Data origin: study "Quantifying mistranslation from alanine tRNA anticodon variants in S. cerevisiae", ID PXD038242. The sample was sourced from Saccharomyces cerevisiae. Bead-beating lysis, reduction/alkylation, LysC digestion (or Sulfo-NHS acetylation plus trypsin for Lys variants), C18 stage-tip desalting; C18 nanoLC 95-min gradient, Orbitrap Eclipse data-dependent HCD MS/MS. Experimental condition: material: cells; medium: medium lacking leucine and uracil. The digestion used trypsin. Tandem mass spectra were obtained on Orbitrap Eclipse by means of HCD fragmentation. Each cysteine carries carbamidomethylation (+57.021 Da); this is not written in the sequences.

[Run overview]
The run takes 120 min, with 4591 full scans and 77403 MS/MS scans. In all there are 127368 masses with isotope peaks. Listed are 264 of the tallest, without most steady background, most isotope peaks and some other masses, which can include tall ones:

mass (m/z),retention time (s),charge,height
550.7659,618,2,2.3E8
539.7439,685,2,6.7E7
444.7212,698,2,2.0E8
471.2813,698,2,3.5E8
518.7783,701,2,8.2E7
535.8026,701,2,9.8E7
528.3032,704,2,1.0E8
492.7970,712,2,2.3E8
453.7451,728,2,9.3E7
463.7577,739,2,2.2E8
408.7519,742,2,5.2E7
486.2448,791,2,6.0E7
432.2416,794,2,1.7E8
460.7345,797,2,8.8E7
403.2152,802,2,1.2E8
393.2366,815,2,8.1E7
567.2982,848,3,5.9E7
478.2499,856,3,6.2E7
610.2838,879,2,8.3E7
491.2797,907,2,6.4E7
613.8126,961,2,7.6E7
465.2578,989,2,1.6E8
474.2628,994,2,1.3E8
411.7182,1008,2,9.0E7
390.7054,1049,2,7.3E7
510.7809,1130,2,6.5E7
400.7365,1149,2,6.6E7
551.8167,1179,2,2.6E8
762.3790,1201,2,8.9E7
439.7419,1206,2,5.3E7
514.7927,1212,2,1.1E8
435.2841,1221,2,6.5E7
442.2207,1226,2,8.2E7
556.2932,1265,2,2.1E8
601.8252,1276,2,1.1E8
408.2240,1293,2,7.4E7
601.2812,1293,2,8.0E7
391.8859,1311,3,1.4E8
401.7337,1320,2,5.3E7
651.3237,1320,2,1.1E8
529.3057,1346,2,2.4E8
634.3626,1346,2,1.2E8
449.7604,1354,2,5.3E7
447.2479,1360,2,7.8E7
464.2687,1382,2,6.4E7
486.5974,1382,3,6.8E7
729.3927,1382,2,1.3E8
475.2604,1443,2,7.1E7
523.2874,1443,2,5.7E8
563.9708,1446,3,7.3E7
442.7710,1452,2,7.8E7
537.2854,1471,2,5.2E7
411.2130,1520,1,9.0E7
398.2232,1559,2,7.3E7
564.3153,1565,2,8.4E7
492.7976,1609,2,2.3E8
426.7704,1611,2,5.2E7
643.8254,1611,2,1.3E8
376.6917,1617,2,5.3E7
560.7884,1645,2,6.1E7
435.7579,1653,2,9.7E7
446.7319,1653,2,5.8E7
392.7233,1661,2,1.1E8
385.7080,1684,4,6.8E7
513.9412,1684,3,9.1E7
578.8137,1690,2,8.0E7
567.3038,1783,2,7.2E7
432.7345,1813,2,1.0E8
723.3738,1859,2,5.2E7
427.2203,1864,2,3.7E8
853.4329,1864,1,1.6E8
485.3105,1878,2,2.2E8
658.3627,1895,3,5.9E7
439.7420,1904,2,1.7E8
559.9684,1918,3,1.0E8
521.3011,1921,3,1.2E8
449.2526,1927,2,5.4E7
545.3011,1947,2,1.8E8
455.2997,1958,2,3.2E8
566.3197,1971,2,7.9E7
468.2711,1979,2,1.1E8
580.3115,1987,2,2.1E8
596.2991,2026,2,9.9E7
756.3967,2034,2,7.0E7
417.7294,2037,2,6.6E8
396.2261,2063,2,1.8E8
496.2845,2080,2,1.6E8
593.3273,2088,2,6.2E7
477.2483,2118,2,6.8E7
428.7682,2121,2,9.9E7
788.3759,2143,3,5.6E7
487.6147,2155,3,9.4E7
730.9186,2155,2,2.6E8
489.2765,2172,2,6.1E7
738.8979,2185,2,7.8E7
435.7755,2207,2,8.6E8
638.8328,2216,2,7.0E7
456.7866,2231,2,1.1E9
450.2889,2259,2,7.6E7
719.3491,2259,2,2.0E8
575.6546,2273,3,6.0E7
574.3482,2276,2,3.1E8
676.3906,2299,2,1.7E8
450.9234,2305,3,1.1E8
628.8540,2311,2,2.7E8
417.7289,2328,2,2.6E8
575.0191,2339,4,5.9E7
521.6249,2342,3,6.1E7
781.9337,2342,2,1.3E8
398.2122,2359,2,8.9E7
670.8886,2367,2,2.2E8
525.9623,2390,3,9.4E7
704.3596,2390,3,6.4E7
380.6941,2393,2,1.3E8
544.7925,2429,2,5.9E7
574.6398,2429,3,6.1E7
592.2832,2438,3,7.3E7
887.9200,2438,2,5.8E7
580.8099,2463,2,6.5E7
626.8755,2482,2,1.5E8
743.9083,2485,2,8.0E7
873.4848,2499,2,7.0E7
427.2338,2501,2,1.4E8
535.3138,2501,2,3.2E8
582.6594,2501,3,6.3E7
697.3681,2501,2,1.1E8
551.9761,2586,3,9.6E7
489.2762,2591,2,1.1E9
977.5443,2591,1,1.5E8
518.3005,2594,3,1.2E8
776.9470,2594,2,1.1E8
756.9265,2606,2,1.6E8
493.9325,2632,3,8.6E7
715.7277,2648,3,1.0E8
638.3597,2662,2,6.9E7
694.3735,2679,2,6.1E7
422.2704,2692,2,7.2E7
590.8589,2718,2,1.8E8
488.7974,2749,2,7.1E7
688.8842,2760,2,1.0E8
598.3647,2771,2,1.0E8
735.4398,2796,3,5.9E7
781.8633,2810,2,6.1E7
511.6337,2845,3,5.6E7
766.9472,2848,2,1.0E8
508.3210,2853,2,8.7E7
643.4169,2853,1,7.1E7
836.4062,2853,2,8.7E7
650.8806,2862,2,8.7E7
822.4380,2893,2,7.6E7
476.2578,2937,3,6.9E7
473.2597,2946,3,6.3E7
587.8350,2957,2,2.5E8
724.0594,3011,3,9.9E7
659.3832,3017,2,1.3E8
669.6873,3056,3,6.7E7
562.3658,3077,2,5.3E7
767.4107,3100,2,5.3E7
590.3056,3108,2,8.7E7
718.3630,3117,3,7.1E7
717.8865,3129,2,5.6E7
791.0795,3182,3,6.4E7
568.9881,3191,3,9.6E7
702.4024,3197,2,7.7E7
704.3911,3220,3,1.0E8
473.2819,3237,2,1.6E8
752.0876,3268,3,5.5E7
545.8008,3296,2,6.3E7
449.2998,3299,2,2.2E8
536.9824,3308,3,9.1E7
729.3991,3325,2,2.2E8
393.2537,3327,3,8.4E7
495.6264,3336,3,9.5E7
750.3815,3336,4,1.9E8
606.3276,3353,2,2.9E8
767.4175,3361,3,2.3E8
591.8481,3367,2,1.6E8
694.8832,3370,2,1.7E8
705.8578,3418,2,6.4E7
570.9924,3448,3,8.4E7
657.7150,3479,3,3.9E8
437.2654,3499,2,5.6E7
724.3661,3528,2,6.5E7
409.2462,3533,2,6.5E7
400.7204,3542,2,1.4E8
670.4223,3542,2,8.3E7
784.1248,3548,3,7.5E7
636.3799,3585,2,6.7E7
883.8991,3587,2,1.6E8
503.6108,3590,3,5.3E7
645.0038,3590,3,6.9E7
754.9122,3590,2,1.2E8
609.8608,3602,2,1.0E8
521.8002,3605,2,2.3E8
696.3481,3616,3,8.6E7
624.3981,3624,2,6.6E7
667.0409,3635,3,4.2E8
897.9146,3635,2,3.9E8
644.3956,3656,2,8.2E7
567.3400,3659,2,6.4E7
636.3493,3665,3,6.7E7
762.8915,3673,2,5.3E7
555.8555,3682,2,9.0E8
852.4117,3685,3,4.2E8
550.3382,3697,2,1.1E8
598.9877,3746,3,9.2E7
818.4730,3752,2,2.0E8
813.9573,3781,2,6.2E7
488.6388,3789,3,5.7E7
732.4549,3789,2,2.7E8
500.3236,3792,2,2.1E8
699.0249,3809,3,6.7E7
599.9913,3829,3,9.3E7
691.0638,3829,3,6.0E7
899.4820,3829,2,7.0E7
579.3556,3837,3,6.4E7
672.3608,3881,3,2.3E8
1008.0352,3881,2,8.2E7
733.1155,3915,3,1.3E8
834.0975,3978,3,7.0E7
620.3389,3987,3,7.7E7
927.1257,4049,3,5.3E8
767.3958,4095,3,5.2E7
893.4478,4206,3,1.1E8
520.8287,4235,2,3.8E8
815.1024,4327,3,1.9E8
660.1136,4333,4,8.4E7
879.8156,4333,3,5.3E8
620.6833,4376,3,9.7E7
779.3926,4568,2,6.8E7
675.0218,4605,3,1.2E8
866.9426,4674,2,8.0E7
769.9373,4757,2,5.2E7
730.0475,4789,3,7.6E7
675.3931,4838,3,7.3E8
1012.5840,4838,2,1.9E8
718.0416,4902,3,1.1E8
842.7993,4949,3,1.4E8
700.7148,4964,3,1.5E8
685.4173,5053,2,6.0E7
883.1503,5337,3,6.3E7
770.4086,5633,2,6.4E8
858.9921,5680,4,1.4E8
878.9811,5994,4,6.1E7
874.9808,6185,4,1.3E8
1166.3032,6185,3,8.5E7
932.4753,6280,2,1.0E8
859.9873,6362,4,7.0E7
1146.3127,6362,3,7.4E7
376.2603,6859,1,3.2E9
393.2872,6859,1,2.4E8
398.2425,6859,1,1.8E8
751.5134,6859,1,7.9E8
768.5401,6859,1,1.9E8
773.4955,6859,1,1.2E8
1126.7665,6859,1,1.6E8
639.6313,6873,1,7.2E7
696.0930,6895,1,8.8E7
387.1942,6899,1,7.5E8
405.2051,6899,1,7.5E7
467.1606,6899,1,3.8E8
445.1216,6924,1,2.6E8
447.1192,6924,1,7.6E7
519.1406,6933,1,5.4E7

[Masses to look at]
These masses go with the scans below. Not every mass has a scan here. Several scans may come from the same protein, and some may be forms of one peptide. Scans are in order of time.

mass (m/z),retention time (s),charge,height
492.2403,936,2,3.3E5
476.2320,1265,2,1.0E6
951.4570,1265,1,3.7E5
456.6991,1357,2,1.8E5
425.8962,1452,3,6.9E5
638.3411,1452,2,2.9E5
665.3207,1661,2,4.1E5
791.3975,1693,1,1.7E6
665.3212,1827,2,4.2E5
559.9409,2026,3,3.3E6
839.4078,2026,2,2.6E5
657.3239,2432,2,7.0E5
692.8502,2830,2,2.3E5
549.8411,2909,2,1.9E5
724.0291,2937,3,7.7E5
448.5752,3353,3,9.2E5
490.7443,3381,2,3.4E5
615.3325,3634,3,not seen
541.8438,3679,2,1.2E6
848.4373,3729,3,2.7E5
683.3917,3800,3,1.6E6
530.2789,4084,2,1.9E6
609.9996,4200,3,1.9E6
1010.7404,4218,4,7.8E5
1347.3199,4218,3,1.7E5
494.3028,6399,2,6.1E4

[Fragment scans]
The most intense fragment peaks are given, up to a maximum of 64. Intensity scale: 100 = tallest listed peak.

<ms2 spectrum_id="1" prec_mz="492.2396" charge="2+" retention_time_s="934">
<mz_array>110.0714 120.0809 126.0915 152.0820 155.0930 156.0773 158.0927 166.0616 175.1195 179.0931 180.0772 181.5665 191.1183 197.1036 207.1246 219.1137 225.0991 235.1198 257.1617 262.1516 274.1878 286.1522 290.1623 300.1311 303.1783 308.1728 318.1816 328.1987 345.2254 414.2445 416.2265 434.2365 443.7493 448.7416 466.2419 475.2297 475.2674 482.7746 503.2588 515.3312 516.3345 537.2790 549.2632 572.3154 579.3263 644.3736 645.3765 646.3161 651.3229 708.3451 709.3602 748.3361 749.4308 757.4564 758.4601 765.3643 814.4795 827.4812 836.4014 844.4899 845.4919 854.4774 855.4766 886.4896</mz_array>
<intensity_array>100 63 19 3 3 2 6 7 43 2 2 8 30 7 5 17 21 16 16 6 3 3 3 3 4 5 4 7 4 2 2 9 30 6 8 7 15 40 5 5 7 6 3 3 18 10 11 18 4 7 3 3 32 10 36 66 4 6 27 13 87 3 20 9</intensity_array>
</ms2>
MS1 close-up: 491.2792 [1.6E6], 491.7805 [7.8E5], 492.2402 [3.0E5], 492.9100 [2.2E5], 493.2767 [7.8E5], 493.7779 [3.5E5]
ID: FAGGNAYQR - confident
Annotated peaks: 120.08 = immonium F | 158.09 = y1-NH3 | 175.12 = y1 | 191.12 = a2 | 219.11 = b2 | 286.15 = y2-NH3 | 300.13 = int(AGGN) | 303.18 = y2 | 466.24 = y3 | 537.28 = y4 | 651.32 = y5 | 708.35 = y6 | 748.34 = y7-NH3 | 765.36 = y7 | 836.40 = y8

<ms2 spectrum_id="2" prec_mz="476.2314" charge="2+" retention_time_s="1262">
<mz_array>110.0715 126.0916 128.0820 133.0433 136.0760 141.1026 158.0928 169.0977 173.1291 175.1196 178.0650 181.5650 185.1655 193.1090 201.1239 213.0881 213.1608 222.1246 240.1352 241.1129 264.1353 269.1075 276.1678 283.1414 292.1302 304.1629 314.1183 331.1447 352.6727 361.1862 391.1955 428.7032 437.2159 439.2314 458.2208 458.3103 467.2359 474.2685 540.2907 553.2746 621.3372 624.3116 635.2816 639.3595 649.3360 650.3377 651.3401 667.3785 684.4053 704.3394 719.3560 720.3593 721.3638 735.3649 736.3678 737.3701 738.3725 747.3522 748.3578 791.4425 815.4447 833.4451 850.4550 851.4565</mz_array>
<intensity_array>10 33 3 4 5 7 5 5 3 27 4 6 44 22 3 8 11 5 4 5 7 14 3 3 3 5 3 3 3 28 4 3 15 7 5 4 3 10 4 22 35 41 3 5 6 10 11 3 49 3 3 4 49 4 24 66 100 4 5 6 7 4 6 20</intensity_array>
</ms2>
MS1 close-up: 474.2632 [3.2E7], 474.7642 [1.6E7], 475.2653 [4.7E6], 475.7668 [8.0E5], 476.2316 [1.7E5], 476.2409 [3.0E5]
ID: [Acetyl]-STPANYTR - probable
Annotated peaks: 136.08 = immonium Y | 158.09 = y1-NH3 | 175.12 = y1 | 213.09 = b2-H2O | 276.17 = y2 | 283.14 = int(PAN) | 352.67 = y6-NH3(2+) | 361.19 = y6(2+) | 439.23 = y3 | 553.27 = y4 | 624.31 = y5 | 704.34 = y6-NH3 | 721.36 = y6

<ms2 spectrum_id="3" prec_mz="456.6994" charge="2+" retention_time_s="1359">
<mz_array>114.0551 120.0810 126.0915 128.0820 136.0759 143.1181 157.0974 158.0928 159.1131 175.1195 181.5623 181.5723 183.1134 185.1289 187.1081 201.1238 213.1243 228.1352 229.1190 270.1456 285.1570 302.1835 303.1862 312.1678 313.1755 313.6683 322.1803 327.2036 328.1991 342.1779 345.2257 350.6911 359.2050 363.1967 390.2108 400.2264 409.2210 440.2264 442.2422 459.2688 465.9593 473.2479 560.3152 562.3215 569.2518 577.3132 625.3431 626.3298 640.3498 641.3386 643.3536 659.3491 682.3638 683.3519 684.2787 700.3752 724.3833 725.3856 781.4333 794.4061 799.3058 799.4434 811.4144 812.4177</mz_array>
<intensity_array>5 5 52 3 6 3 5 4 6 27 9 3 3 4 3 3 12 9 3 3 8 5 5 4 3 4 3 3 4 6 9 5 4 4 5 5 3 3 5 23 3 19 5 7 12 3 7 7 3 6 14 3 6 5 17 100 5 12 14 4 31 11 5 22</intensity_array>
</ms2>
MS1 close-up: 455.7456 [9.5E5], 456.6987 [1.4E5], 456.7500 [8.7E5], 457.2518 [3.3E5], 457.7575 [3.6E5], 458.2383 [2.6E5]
ID: IDDCFSR - confident
Annotated peaks: 120.08 = immonium F | 158.09 = y1-NH3 | 175.12 = y1 | 201.12 = a2 | 229.12 = b2 | 409.22 = y3 | 569.25 = y4 | 684.28 = y5 | 799.31 = y6

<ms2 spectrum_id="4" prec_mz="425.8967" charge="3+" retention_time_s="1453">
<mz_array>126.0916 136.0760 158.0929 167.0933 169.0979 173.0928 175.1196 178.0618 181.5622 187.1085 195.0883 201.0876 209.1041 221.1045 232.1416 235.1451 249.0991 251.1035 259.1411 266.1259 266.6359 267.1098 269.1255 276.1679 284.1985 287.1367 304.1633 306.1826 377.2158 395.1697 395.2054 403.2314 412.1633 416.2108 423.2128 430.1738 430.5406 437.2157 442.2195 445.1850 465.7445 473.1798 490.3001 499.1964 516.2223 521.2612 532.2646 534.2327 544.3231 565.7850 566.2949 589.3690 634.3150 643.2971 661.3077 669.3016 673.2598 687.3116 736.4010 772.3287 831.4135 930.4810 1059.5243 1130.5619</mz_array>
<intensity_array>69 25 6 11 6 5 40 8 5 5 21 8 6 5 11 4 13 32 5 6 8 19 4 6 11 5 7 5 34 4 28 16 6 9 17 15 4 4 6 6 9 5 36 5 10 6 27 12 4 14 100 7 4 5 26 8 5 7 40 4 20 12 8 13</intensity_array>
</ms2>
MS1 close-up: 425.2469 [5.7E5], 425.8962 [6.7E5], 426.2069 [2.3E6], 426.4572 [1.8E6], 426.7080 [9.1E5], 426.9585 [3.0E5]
ID: EHYSK[Acetyl]VITTR - confident
Annotated peaks: 126.09 = immonium K(ac)-NH3 | 136.08 = immonium Y | 158.09 = y1-NH3 | 175.12 = y1 | 249.10 = b2-H2O | 259.14 = y2-NH3 | 267.11 = b2 | 276.17 = y2 | 377.22 = y3 | 412.16 = b3-H2O | 430.17 = b3 | 490.30 = y4 | 499.20 = b4-H2O | 589.37 = y5 | 669.30 = b5-H2O | 687.31 = b5

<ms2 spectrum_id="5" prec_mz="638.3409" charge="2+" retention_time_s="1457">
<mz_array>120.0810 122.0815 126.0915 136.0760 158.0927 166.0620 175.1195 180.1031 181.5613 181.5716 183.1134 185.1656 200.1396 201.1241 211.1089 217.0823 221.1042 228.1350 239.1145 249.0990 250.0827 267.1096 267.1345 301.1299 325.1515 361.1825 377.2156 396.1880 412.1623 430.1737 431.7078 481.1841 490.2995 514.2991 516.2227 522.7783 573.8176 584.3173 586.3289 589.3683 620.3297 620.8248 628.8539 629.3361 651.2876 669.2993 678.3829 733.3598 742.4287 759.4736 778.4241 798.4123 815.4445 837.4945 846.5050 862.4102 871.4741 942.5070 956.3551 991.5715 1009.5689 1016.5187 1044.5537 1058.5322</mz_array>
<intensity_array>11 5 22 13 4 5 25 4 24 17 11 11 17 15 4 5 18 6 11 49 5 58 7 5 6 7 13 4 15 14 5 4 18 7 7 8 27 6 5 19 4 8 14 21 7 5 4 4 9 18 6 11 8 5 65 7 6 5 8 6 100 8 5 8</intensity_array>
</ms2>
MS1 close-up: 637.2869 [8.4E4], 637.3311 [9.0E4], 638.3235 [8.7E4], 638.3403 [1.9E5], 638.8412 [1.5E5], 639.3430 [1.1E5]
The same neutral mass as scan 4, at another charge and at about the same time. Shared peaks include scan 4's b2, b3, y1, y3, y4 and y5.
ID: EHYSK[Acetyl]VITTR - confident
Annotated peaks: 126.09 = immonium K(ac)-NH3 | 136.08 = immonium Y | 158.09 = y1-NH3 | 175.12 = y1 | 239.11 = a2 | 249.10 = b2-H2O | 267.11 = b2 | 301.13 = int(HY) | 377.22 = y3 | 412.16 = b3-H2O | 430.17 = b3 | 490.30 = y4 | 573.82 = y9(2+) | 589.37 = y5 | 629.34 = precursor-H2O(2+) | 669.30 = b5-H2O | 759.47 = y6 | 846.51 = y7 | 1009.57 = y8

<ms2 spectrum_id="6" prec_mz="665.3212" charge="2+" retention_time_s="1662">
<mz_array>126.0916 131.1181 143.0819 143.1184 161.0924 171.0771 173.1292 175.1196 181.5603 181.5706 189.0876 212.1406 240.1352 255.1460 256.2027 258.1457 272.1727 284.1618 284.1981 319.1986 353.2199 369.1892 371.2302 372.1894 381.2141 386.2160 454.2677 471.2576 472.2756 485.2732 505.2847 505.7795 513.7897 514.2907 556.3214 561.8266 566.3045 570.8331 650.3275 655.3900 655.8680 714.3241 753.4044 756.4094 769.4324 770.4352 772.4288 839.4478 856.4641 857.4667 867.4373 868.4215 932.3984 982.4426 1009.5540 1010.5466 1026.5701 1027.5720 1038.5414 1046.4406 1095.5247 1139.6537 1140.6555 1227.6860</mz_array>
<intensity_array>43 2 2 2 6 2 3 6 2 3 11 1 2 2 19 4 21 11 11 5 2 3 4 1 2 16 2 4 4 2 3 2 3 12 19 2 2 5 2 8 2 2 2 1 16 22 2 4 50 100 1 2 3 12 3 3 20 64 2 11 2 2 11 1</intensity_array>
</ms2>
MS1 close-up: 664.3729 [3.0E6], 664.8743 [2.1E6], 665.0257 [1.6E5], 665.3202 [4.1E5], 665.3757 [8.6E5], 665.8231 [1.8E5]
ID: K[Acetyl]INSMSM[Oxidation]AAYR - likely or K[Acetyl]INSM[Oxidation]SMAAYR - unlikely
The site of the modification is ambiguous.
Annotated peaks for the leading candidate: 126.09 = immonium K(ac)-NH3 | 143.12 = a1 | 175.12 = y1 | 256.20 = a2 | 284.20 = b2 | 381.21 = b3-NH3 | 485.27 = b4 | 650.33 = y6-CH4SO | 714.32 = y6 | 932.40 = y8 | 982.44 = y9-CH4SO | 1046.44 = y9 | 1095.52 = y10-CH4SO

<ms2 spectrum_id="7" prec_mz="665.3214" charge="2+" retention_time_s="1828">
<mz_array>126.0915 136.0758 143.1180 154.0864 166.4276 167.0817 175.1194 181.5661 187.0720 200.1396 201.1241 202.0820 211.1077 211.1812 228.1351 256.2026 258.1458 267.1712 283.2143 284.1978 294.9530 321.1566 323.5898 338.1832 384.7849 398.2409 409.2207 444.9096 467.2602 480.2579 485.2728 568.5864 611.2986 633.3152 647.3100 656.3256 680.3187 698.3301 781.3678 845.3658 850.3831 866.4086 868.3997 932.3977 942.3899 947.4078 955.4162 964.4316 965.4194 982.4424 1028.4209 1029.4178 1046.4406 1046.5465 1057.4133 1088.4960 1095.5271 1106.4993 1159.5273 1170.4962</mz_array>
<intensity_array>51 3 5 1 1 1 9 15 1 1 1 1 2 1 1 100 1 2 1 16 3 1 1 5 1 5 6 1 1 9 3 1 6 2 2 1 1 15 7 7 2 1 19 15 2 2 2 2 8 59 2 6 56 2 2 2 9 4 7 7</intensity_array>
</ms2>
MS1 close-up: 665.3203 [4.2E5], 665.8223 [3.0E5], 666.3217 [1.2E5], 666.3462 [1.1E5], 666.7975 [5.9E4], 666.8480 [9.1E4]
ID: K[Acetyl]INSM[Oxidation]SMAAYR - confident
Annotated peaks: 126.09 = immonium K(ac)-NH3 | 136.08 = immonium Y | 143.12 = a1 | 175.12 = y1 | 200.14 = int(IN-CO) | 202.08 = int(NS) | 228.14 = int(IN) | 256.20 = a2 | 267.17 = b2-NH3 | 284.20 = b2 | 321.16 = y2-NH3 | 338.18 = y2 | 398.24 = b3 | 409.22 = y3 | 467.26 = b4-H2O | 480.26 = y4 | 485.27 = b4 | 611.30 = y5 | 680.32 = y6-H2O | 698.33 = y6 | 781.37 = y7-CH4SO | 845.37 = y7 | 850.38 = b7 | 868.40 = y8-CH4SO | 932.40 = y8 | 982.44 = y9-CH4SO | 1029.42 = y9-NH3 | 1046.44 = y9 | 1095.53 = y10-CH4SO | 1159.53 = y10

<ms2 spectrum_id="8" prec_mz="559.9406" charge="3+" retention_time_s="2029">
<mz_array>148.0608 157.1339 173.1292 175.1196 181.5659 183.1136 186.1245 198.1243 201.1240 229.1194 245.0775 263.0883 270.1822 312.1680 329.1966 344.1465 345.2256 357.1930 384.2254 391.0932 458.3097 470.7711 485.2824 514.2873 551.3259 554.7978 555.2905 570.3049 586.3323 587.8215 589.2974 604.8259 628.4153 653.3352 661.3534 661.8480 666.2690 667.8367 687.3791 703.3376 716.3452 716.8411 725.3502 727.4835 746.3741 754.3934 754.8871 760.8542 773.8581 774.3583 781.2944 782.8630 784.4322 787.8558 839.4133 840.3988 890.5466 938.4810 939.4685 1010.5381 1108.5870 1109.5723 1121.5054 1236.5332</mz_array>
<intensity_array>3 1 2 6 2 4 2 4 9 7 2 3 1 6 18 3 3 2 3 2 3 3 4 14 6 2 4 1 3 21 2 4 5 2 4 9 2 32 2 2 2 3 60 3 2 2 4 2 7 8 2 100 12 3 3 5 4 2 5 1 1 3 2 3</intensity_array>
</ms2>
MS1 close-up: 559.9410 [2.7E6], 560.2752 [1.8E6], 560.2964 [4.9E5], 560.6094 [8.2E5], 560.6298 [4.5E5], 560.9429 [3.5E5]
ID: IDDCFSRPTTGVPGR - confident
Annotated peaks: 175.12 = y1 | 201.12 = a2 | 229.12 = b2 | 312.17 = y3-NH3 | 329.20 = y3 | 344.15 = b3 | 391.09 = int(DDC) | 470.77 = y9(2+) | 485.28 = y5 | 514.29 = y10(2+) | 586.33 = y6 | 587.82 = y11(2+) | 667.84 = y12(2+) | 687.38 = y7 | 716.35 = y13-H2O(2+) | 716.84 = y13-NH3(2+) | 725.35 = y13(2+) | 773.86 = y14-H2O(2+) | 774.36 = y14-NH3(2+) | 782.86 = y14(2+) | 784.43 = y8 | 1010.54 = y10-NH3

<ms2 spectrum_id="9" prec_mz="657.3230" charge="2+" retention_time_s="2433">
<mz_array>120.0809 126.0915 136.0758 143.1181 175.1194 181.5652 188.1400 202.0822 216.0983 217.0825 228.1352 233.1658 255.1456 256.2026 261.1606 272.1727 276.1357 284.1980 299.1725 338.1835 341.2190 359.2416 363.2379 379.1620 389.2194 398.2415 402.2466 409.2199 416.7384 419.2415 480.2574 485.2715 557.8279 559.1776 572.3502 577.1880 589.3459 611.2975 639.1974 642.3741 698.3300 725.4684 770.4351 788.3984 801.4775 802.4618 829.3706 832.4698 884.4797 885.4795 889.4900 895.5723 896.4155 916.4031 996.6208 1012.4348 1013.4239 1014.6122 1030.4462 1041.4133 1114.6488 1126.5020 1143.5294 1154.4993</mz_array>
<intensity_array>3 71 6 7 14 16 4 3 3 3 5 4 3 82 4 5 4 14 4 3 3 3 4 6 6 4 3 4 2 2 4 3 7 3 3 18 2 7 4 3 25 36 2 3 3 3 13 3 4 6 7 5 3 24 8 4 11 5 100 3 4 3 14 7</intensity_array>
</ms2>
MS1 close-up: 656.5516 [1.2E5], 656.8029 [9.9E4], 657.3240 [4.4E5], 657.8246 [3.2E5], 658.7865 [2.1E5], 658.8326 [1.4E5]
Relative to scan 7, the neutral mass is about 16.00 Da lighter. Recurring here: that scan's b3, b4, y1, y2, y3, y4, y5 and y6. Shifted by that mass: that scan's y7 to 829.37, y8 to 916.40, y9 to 1030.45, y10 to 1143.53.
ID: K[Acetyl]INSMSMAAYR - confident
Annotated peaks: 126.09 = immonium K(ac)-NH3 | 136.08 = immonium Y | 143.12 = a1 | 175.12 = y1 | 202.08 = int(NS) | 228.14 = int(IN) | 256.20 = a2 | 284.20 = b2 | 338.18 = y2 | 398.24 = b3 | 409.22 = y3 | 480.26 = y4 | 485.27 = b4 | 611.30 = y5 | 698.33 = y6 | 829.37 = y7 | 916.40 = y8 | 1012.43 = y9-H2O | 1013.42 = y9-NH3 | 1030.45 = y9 | 1126.50 = y10-NH3 | 1143.53 = y10

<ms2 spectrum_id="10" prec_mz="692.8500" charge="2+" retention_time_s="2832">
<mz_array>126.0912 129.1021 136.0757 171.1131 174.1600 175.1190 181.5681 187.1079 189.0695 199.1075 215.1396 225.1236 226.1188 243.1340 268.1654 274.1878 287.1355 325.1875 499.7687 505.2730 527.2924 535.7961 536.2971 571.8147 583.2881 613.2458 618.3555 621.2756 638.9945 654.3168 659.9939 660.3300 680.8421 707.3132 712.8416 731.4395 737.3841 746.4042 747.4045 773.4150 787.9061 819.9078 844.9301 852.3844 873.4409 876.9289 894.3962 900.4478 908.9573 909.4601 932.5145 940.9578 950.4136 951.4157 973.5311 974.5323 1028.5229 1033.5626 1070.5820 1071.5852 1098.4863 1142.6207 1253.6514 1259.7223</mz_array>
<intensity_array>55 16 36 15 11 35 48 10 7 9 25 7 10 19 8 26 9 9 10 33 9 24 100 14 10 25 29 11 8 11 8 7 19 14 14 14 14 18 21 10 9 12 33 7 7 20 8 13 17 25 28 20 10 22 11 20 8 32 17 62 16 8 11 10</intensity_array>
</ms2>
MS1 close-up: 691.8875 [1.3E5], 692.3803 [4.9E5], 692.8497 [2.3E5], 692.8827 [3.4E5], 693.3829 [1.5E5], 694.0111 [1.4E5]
ID: MGYTSNLISSGVR - confident
Annotated peaks: 136.08 = immonium Y | 175.12 = y1 | 189.07 = b2 | 274.19 = y2 | 505.27 = y5 | 618.36 = y6 | 731.44 = y7 | 932.51 = y9 | 1033.56 = y10 | 1253.65 = y12

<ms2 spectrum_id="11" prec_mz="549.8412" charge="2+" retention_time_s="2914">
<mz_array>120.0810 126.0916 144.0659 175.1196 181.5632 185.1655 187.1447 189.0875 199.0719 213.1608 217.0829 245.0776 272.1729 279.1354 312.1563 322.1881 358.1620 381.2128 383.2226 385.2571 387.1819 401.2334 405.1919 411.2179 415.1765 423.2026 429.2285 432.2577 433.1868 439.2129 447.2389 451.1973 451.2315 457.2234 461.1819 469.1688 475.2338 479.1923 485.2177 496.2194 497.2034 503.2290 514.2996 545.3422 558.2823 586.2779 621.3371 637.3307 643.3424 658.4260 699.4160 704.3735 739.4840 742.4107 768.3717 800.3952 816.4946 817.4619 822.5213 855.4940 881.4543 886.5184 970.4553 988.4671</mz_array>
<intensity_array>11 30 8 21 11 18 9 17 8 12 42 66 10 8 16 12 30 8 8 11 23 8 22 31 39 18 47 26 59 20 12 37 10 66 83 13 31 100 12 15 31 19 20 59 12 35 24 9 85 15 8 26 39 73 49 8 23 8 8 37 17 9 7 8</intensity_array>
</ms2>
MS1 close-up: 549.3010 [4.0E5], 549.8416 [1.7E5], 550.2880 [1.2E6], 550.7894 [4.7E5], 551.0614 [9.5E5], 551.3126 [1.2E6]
ID: IVM[Oxidation]PK[Acetyl]AIIR - probable
Annotated peaks: 126.09 = immonium K(ac)-NH3 | 175.12 = y1 | 185.17 = a2 | 213.16 = b2 | 739.48 = y6 | 822.52 = y7-CH4SO | 886.52 = y7
Probably co-isolated: DELVEELPR (2+), giving 245.08 = b2 | 272.17 = y2 | 358.16 = b3 | 385.26 = y3 | 514.30 = y4 | 643.34 = y5 | 742.41 = y6 | 855.49 = y7

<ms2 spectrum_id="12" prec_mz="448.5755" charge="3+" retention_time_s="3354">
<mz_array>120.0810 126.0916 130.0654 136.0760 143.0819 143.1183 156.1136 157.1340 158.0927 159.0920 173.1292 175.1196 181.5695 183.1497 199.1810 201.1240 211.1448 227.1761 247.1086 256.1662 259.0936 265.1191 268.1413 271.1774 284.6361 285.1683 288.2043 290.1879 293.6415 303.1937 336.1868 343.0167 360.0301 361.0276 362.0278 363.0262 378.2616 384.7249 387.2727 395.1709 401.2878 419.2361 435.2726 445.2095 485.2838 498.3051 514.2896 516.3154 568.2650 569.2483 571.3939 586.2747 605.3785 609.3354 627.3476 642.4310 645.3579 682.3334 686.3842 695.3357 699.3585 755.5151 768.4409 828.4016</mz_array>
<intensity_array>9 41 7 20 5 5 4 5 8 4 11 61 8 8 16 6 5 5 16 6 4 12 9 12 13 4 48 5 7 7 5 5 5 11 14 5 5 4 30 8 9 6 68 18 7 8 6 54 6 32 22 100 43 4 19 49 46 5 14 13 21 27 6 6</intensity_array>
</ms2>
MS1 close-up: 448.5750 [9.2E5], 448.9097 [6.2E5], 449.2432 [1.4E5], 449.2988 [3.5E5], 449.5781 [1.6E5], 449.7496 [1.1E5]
ID: QRWDIEEVIR - confident
Annotated peaks: 158.09 = y1-NH3 | 159.09 = immonium W | 175.12 = y1 | 259.09 = int(EE) | 268.14 = b2-NH3 | 271.18 = y2-NH3 | 284.64 = b4-H2O(2+) | 285.17 = b2 | 288.20 = y2 | 293.64 = b4(2+) | 387.27 = y3 | 498.31 = y4-H2O | 516.32 = y4 | 568.27 = b4-H2O | 569.25 = b4-NH3 | 586.27 = b4 | 627.35 = y5-H2O | 645.36 = y5 | 682.33 = b5-NH3 | 699.36 = b5 | 828.40 = b6

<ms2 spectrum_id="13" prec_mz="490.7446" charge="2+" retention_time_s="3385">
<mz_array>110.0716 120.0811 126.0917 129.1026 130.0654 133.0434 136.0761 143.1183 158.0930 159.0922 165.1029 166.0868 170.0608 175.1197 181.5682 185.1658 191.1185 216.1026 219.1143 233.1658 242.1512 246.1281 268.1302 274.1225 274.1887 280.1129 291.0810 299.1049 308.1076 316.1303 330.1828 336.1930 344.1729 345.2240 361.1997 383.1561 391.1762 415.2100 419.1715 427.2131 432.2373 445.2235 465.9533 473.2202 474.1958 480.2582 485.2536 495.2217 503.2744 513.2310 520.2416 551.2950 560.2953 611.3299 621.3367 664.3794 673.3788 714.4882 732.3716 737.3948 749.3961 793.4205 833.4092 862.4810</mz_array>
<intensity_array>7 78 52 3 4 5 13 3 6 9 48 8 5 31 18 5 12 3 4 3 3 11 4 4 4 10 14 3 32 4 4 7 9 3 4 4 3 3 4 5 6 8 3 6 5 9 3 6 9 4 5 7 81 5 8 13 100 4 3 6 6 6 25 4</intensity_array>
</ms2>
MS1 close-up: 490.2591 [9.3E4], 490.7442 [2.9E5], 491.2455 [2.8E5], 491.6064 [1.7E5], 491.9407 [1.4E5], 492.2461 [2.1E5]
ID: FCLGAAWR - confident
Annotated peaks: 120.08 = immonium F | 133.04 = immonium C(cam) | 158.09 = y1-NH3 | 159.09 = immonium W | 175.12 = y1 | 242.15 = int(LGA) | 246.13 = int(CL-CO) | 274.12 = int(CL) | 280.11 = a2 | 308.11 = b2 | 344.17 = y2-NH3 | 361.20 = y2 | 415.21 = y3-NH3 | 432.24 = y3 | 503.27 = y4 | 560.30 = y5 | 673.38 = y6 | 833.41 = y7

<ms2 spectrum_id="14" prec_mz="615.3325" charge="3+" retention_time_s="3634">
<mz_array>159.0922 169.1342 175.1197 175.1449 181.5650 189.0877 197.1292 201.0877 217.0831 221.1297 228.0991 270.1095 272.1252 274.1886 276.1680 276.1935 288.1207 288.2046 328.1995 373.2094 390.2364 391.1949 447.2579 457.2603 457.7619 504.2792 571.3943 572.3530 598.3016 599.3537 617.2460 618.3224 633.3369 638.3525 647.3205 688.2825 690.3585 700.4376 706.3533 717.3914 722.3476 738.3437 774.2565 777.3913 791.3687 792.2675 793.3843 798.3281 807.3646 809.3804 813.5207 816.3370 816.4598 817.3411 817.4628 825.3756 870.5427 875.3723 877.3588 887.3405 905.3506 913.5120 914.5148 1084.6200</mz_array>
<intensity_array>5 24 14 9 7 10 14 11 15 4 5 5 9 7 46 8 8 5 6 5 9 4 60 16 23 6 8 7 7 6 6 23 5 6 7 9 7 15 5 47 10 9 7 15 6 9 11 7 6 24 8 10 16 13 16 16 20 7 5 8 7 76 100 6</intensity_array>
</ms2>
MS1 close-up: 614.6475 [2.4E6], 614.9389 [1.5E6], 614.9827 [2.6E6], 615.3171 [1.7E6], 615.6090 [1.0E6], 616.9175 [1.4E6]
ID: TFK[Acetyl]HGDM[Oxidation]VGLEK[Acetyl]LIR - unlikely
Annotated peaks: 175.12 = y1 | 221.13 = a2 | 288.20 = y2 | 571.39 = y4 | 700.44 = y5 | 722.35 = b12(2+) | 813.52 = y6 | 870.54 = y7 | 875.37 = b7

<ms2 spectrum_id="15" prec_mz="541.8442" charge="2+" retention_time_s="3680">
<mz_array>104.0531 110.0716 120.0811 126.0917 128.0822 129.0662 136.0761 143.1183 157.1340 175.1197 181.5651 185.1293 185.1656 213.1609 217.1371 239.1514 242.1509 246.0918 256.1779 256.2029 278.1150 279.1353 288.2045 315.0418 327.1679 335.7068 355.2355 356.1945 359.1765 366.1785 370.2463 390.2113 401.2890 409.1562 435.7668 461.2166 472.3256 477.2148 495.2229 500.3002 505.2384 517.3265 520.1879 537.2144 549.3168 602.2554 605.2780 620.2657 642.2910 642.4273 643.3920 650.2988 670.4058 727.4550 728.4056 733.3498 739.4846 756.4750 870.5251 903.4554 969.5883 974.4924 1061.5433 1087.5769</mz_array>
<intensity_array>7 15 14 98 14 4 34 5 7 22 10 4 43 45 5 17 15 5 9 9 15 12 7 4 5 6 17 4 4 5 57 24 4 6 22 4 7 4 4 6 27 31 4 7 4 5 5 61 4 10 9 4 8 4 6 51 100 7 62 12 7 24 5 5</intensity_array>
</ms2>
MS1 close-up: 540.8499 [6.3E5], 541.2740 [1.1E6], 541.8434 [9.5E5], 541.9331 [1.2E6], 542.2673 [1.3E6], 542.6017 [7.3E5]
Relative to scan 11, this peptide measures about 15.99 Da lighter. Recurring here: that scan's b2, y1 and y6. Shifted by that mass: that scan's y7 to 870.53.
ID: IVMPK[Acetyl]AIIR - confident
Annotated peaks: 104.05 = immonium M | 126.09 = immonium K(ac)-NH3 | 143.12 = immonium K(ac) | 175.12 = y1 | 185.17 = a2 | 213.16 = b2 | 288.20 = y2 | 355.24 = int(K[Acetyl]AI) | 370.25 = y6(2+) | 401.29 = y3 | 435.77 = y7(2+) | 472.33 = y4 | 642.43 = y5 | 739.48 = y6 | 870.53 = y7 | 969.59 = y8

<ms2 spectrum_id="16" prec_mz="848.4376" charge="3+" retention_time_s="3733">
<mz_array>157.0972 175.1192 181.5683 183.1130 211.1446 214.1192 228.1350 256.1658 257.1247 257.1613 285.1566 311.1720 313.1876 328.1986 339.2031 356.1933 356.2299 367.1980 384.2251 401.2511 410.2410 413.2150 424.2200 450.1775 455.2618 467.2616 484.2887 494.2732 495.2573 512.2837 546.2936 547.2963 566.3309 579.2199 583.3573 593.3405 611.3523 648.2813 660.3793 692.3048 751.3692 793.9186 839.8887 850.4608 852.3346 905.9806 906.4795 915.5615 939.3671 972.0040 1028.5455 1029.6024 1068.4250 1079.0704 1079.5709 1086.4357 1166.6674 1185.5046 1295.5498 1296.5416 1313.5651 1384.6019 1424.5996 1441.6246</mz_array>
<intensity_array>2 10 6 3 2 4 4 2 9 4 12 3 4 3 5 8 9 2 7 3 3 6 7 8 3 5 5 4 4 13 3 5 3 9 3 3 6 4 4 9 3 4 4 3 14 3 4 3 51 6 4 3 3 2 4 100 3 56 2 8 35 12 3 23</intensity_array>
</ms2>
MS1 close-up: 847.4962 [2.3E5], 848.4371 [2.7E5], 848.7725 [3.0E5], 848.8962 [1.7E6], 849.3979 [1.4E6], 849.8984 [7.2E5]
ID: GSNQTIDQLGDTFHNTSVK[Acetyl]LK[Acetyl]R - unlikely
Annotated peaks: 175.12 = y1 | 328.20 = y2-NH3 | 793.92 = y13(2+) | 850.46 = y14(2+) | 905.98 = y15-NH3(2+) | 906.48 = y15-NH3(2+) iso1 | 915.56 = y7 | 972.00 = y16(2+) | 1028.55 = y17(2+) | 1029.60 = y8 | 1079.07 = y18(2+) | 1079.57 = y18(2+) iso1 | 1166.67 = y9

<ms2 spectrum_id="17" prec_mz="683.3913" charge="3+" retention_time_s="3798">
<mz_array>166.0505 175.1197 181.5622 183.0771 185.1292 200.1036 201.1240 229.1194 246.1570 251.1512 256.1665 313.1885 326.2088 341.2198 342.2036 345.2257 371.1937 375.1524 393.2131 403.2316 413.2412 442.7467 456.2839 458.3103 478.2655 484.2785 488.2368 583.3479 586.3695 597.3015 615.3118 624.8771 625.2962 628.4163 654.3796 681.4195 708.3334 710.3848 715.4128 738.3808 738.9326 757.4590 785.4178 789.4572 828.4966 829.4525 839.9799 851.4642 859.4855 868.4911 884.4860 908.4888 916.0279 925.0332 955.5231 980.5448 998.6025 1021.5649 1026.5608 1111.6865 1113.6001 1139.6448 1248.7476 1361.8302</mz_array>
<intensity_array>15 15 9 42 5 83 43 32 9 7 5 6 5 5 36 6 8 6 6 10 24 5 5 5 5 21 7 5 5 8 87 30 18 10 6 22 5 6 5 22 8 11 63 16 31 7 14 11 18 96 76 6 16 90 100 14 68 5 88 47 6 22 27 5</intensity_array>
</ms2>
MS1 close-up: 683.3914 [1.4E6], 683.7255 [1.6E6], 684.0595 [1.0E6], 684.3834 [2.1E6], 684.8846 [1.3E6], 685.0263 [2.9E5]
ID: AQIGTTDLHIK[Acetyl]AEK[Acetyl]LVAR - probable
Annotated peaks: 175.12 = y1 | 183.08 = b2-NH3 | 200.10 = b2 | 201.12 = int(DL-CO) | 229.12 = int(DL) | 246.16 = y2 | 251.15 = int(LH) | 313.19 = b3 | 345.23 = y3 | 371.19 = int(K[Acetyl]AE) | 375.15 = int(GTTD) | 413.24 = int(EK[Acetyl]L) | 458.31 = y4 | 484.28 = int(IK[Acetyl]AE) | 624.88 = y10(2+) | 628.42 = y5 | 681.42 = y11(2+) | 738.93 = y12(2+) | 757.46 = y6 | 789.46 = y13(2+) | 828.50 = y7 | 839.98 = y14(2+) | 859.49 = y15-H2O(2+) | 868.49 = y15(2+) | 916.03 = y16-H2O(2+) | 925.03 = y16(2+) | 980.54 = y17-NH3(2+) | 998.60 = y8 | 1111.69 = y9 | 1248.75 = y10 | 1361.83 = y11

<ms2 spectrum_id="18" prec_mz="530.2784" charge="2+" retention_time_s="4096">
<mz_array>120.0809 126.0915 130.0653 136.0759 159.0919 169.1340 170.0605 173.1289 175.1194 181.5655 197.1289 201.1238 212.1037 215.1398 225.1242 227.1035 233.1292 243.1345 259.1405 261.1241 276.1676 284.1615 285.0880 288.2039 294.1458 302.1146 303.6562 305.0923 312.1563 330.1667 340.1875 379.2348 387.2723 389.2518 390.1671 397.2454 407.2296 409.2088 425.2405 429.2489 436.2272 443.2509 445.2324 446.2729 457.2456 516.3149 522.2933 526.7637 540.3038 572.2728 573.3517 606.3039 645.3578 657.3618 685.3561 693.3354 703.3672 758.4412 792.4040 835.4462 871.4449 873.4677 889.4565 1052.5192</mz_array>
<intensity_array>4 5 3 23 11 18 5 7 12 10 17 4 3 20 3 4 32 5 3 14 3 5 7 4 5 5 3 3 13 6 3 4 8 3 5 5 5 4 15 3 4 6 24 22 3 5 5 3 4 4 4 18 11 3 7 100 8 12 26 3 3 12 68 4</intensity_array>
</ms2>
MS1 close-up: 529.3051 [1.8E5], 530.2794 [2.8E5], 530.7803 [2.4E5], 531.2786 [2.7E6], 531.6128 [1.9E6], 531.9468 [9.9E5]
Relative to scan 12, the neutral mass is about 284.16 Da lighter. Recurring here: that scan's y1, y2, y3, y4 and y5. Shifted by that mass: scan 12's b4 to 302.11 (b2 here).
ID: WDIEEVIR - probable
Annotated peaks: 159.09 = immonium W | 175.12 = y1 | 288.20 = y2 | 302.11 = b2 | 387.27 = y3 | 516.31 = y4 | 645.36 = y5 | 758.44 = y6 | 873.47 = y7

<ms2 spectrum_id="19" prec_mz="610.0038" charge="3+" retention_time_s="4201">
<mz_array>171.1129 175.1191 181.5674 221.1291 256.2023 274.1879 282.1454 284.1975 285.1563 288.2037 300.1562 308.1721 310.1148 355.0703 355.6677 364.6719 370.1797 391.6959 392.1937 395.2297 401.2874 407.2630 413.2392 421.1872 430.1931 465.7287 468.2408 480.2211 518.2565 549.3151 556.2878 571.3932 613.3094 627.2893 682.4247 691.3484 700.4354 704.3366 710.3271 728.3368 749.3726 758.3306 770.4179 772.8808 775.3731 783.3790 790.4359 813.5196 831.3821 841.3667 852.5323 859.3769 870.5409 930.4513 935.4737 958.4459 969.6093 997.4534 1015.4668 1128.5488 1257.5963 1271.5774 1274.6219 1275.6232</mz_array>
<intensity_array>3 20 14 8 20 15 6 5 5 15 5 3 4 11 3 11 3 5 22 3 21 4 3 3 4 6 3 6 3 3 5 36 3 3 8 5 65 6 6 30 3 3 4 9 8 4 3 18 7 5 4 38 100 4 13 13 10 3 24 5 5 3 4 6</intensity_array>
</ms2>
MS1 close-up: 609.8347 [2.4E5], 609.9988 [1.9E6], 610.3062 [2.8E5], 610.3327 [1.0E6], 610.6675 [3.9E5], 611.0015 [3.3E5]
ID: TFK[Acetyl]HGDMVGLEK[Acetyl]LIR - probable
Annotated peaks: 171.11 = int(GL) | 175.12 = y1 | 221.13 = a2 | 256.20 = int(K[Acetyl]L-CO) | 282.15 = int(EK[Acetyl]-H2O) | 284.20 = int(K[Acetyl]L) | 288.20 = y2 | 300.16 = int(EK[Acetyl]) | 308.17 = int(K[Acetyl]H) | 310.11 = int(HGD) | 355.67 = b6-H2O(2+) | 364.67 = b6(2+) | 395.23 = int(LEK[Acetyl]-H2O) | 401.29 = y3 | 407.26 = y6(2+) | 413.24 = int(LEK[Acetyl]) | 421.19 = b7-H2O(2+) | 430.19 = b7(2+) | 480.22 = int(K[Acetyl]HGD) | 556.29 = b4 | 571.39 = y4 | 613.31 = b5 | 682.42 = y5-H2O | 700.44 = y5 | 710.33 = b6-H2O | 728.34 = b6 | 790.44 = y13(2+) | 813.52 = y6 | 831.38 = a7 | 841.37 = b7-H2O | 852.53 = y7-H2O | 859.38 = b7 | 870.54 = y7 | 930.45 = a8 | 958.45 = b8 | 969.61 = y8 | 997.45 = b9-H2O | 1015.47 = b9 | 1128.55 = b10 | 1257.60 = b11

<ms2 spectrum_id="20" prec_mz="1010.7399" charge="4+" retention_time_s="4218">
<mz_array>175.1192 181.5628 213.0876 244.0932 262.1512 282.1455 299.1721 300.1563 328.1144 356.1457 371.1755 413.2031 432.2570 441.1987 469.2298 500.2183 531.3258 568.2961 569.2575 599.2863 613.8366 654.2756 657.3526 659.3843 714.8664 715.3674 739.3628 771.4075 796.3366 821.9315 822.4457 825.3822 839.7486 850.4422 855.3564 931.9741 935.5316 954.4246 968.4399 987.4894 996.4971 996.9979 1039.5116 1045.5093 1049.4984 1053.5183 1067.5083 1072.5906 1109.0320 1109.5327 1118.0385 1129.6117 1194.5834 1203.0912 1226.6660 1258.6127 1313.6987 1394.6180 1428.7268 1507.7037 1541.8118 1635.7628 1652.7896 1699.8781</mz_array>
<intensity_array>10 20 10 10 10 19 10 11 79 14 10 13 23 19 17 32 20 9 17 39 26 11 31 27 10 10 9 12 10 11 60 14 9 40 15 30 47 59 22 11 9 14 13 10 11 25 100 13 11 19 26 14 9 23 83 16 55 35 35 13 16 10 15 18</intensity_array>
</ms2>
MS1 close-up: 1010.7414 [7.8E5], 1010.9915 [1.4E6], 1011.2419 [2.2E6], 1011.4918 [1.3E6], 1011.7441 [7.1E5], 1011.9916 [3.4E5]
ID: VPLCEPEELPDDIQK[Acetyl]ENEYGTLDSPGHLYQVK[Acetyl]SR - probable
Annotated peaks: 175.12 = y1 | 213.09 = int(PD) | 244.09 = int(EN) | 262.15 = y2 | 282.15 = int(K[Acetyl]E-H2O) | 299.17 = int(QK[Acetyl]) | 300.16 = int(K[Acetyl]E) | 328.11 = int(PDD) | 356.15 = int(EPE) | 371.18 = int(PLC) | 413.20 = int(LDSP) | 432.26 = y3 | 441.20 = int(LPDD) | 469.23 = int(PEEL) | 500.22 = int(PLCE) | 531.33 = y4 | 569.26 = int(PDDIQ) | 599.29 = b5 | 613.84 = y10(2+) | 657.35 = y11(2+) | 659.38 = y5 | 714.87 = y12(2+) | 715.37 = y12(2+) iso1 | 739.36 = int(PDDIQK[Acetyl]) | 771.41 = y13(2+) | 821.93 = y14(2+) | 822.45 = y6 | 825.38 = b7 | 850.44 = y15(2+) | 931.97 = y16(2+) | 935.53 = y7 | 954.42 = b8 | 987.49 = y17-H2O(2+) | 996.50 = y17(2+) | 997.00 = y17(2+) iso1 | 1039.51 = a9 | 1049.50 = b9-H2O | 1053.52 = y18(2+) | 1067.51 = b9 | 1072.59 = y8 | 1109.03 = y19-H2O(2+) | 1109.53 = y19-NH3(2+) | 1118.04 = y19(2+) | 1129.61 = y9 | 1194.58 = y20-NH3(2+) | 1203.09 = y20(2+) | 1226.67 = y10 | 1258.61 = y21-NH3(2+) | 1313.70 = y11 | 1394.62 = b12 | 1428.73 = y12 | 1507.70 = b13 | 1541.81 = y13 | 1635.76 = b14 | 1699.88 = y15

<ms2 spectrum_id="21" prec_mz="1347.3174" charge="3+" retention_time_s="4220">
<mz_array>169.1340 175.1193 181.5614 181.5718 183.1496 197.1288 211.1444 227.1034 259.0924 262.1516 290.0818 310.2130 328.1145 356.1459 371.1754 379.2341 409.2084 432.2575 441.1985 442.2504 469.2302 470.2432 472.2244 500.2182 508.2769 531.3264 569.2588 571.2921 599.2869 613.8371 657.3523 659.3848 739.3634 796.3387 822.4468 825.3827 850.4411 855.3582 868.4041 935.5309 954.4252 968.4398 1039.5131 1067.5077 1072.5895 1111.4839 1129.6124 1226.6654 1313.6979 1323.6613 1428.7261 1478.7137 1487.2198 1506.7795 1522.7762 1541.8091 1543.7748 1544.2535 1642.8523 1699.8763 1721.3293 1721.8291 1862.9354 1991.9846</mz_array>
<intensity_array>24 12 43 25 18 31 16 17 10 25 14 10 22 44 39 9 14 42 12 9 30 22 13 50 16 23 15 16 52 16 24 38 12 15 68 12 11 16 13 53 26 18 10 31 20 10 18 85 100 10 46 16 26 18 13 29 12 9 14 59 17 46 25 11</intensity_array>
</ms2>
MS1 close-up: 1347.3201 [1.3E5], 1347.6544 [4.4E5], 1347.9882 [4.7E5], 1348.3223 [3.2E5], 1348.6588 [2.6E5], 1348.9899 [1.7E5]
Same neutral mass as scan 20, at another charge and at about the same time. The peaks in common include scan 20's y10, y10(2+), y11, y11(2+), y12, y13, y15 and y15(2+).
ID: VPLCEPEELPDDIQK[Acetyl]ENEYGTLDSPGHLYQVK[Acetyl]SR - probable
Annotated peaks: 169.13 = a2 | 175.12 = y1 | 183.15 = int(PL-CO) | 197.13 = b2 | 211.14 = int(PL) | 227.10 = int(EP) | 259.09 = int(EE) | 262.15 = y2 | 290.08 = int(CE) | 310.21 = b3 | 328.11 = int(PDD) | 356.15 = int(EPE) | 371.18 = int(PLC) | 432.26 = y3 | 441.20 = int(LPDD) | 442.25 = a4 | 469.23 = int(PEEL) | 470.24 = b4 | 500.22 = int(PLCE) | 531.33 = y4 | 569.26 = int(PDDIQ) | 571.29 = a5 | 599.29 = b5 | 613.84 = y10(2+) | 657.35 = y11(2+) | 659.38 = y5 | 739.36 = int(PDDIQK[Acetyl]) | 822.45 = y6 | 825.38 = b7 | 850.44 = y15(2+) | 935.53 = y7 | 954.43 = b8 | 1039.51 = a9 | 1067.51 = b9 | 1072.59 = y8 | 1129.61 = y9 | 1226.67 = y10 | 1313.70 = y11 | 1323.66 = y22(2+) | 1428.73 = y12 | 1478.71 = y25-NH3(2+) | 1487.22 = y25(2+) | 1541.81 = y13 | 1642.85 = y14 | 1699.88 = y15 | 1721.33 = y29(2+) | 1721.83 = y29(2+) iso1 | 1862.94 = y16 | 1991.98 = y17

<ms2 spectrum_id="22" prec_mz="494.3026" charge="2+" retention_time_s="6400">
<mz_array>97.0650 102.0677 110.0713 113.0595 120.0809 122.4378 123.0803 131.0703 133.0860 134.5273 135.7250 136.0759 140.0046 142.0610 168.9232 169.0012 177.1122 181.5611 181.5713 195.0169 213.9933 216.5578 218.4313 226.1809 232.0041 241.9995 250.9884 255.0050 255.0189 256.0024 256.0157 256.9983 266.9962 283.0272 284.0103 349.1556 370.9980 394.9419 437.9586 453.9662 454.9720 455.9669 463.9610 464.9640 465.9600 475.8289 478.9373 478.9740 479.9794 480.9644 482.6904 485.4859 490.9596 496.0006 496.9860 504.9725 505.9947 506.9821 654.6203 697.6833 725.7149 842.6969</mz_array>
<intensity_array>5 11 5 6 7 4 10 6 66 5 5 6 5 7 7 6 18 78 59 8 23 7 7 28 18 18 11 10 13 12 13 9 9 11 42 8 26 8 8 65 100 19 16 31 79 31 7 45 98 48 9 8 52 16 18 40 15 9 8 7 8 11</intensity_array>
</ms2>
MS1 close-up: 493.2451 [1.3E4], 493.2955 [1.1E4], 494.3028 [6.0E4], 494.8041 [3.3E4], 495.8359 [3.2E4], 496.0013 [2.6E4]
ID: no peptide assigned

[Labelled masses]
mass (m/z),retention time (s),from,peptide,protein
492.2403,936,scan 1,FAGGNAYQR,BET1
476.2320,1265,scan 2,[Acetyl]-STPANYTR,LCB2
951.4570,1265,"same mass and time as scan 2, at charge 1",[Acetyl]-STPANYTR,LCB2
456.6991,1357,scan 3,IDDCFSR,LCB2
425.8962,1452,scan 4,EHYSK[Acetyl]VITTR,BIO2
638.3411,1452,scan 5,EHYSK[Acetyl]VITTR,BIO2
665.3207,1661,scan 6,K[Acetyl]INSMSM[Oxidation]AAYR (site uncertain),DYS1
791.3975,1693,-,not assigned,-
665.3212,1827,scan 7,K[Acetyl]INSM[Oxidation]SMAAYR,DYS1
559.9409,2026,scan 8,IDDCFSRPTTGVPGR,LCB2
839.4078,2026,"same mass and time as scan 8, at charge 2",IDDCFSRPTTGVPGR,LCB2
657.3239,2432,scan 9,K[Acetyl]INSMSMAAYR,DYS1
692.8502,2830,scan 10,MGYTSNLISSGVR,DYS1
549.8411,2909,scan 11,IVM[Oxidation]PK[Acetyl]AIIR,BIO2
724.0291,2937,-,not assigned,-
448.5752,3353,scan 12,QRWDIEEVIR,LCB2
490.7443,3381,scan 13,FCLGAAWR,BIO2
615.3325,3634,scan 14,TFK[Acetyl]HGDM[Oxidation]VGLEK[Acetyl]LIR (only a guess),"LCB2, if the peptide is right"
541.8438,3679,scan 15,IVMPK[Acetyl]AIIR,BIO2
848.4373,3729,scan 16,GSNQTIDQLGDTFHNTSVK[Acetyl]LK[Acetyl]R (only a guess),"BET1, if the peptide is right"
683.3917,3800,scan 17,AQIGTTDLHIK[Acetyl]AEK[Acetyl]LVAR,LCB2
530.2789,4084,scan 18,WDIEEVIR,LCB2
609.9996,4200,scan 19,TFK[Acetyl]HGDMVGLEK[Acetyl]LIR,LCB2
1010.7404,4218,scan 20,VPLCEPEELPDDIQK[Acetyl]ENEYGTLDSPGHLYQVK[Acetyl]SR,LCB2
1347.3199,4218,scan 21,VPLCEPEELPDDIQK[Acetyl]ENEYGTLDSPGHLYQVK[Acetyl]SR,LCB2
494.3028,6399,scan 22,not assigned,-

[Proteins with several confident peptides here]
- Scans 2, 3, 8, 12, 17, 18, 19, 20 and 21: 8 peptides of Serine palmitoyltransferase 2 (LCB2, P40970). These scans cover residues 2-43, 118-132, 195-212, 266-280 and 538-547 of its 561 residues. Scan 14 may belong here too.
- Scans 4, 5, 11, 13 and 15: 3 peptides of Biotin synthase, mitochondrial (BIO2, P32451). These scans cover residues 142-149, 207-216 and 306-314 of its 375 residues.
- Scans 6, 7, 9 and 10: 2 peptides of Deoxyhypusine synthase (DYS1, P38791). These scans cover residues 104-116 and 286-296 of its 387 residues.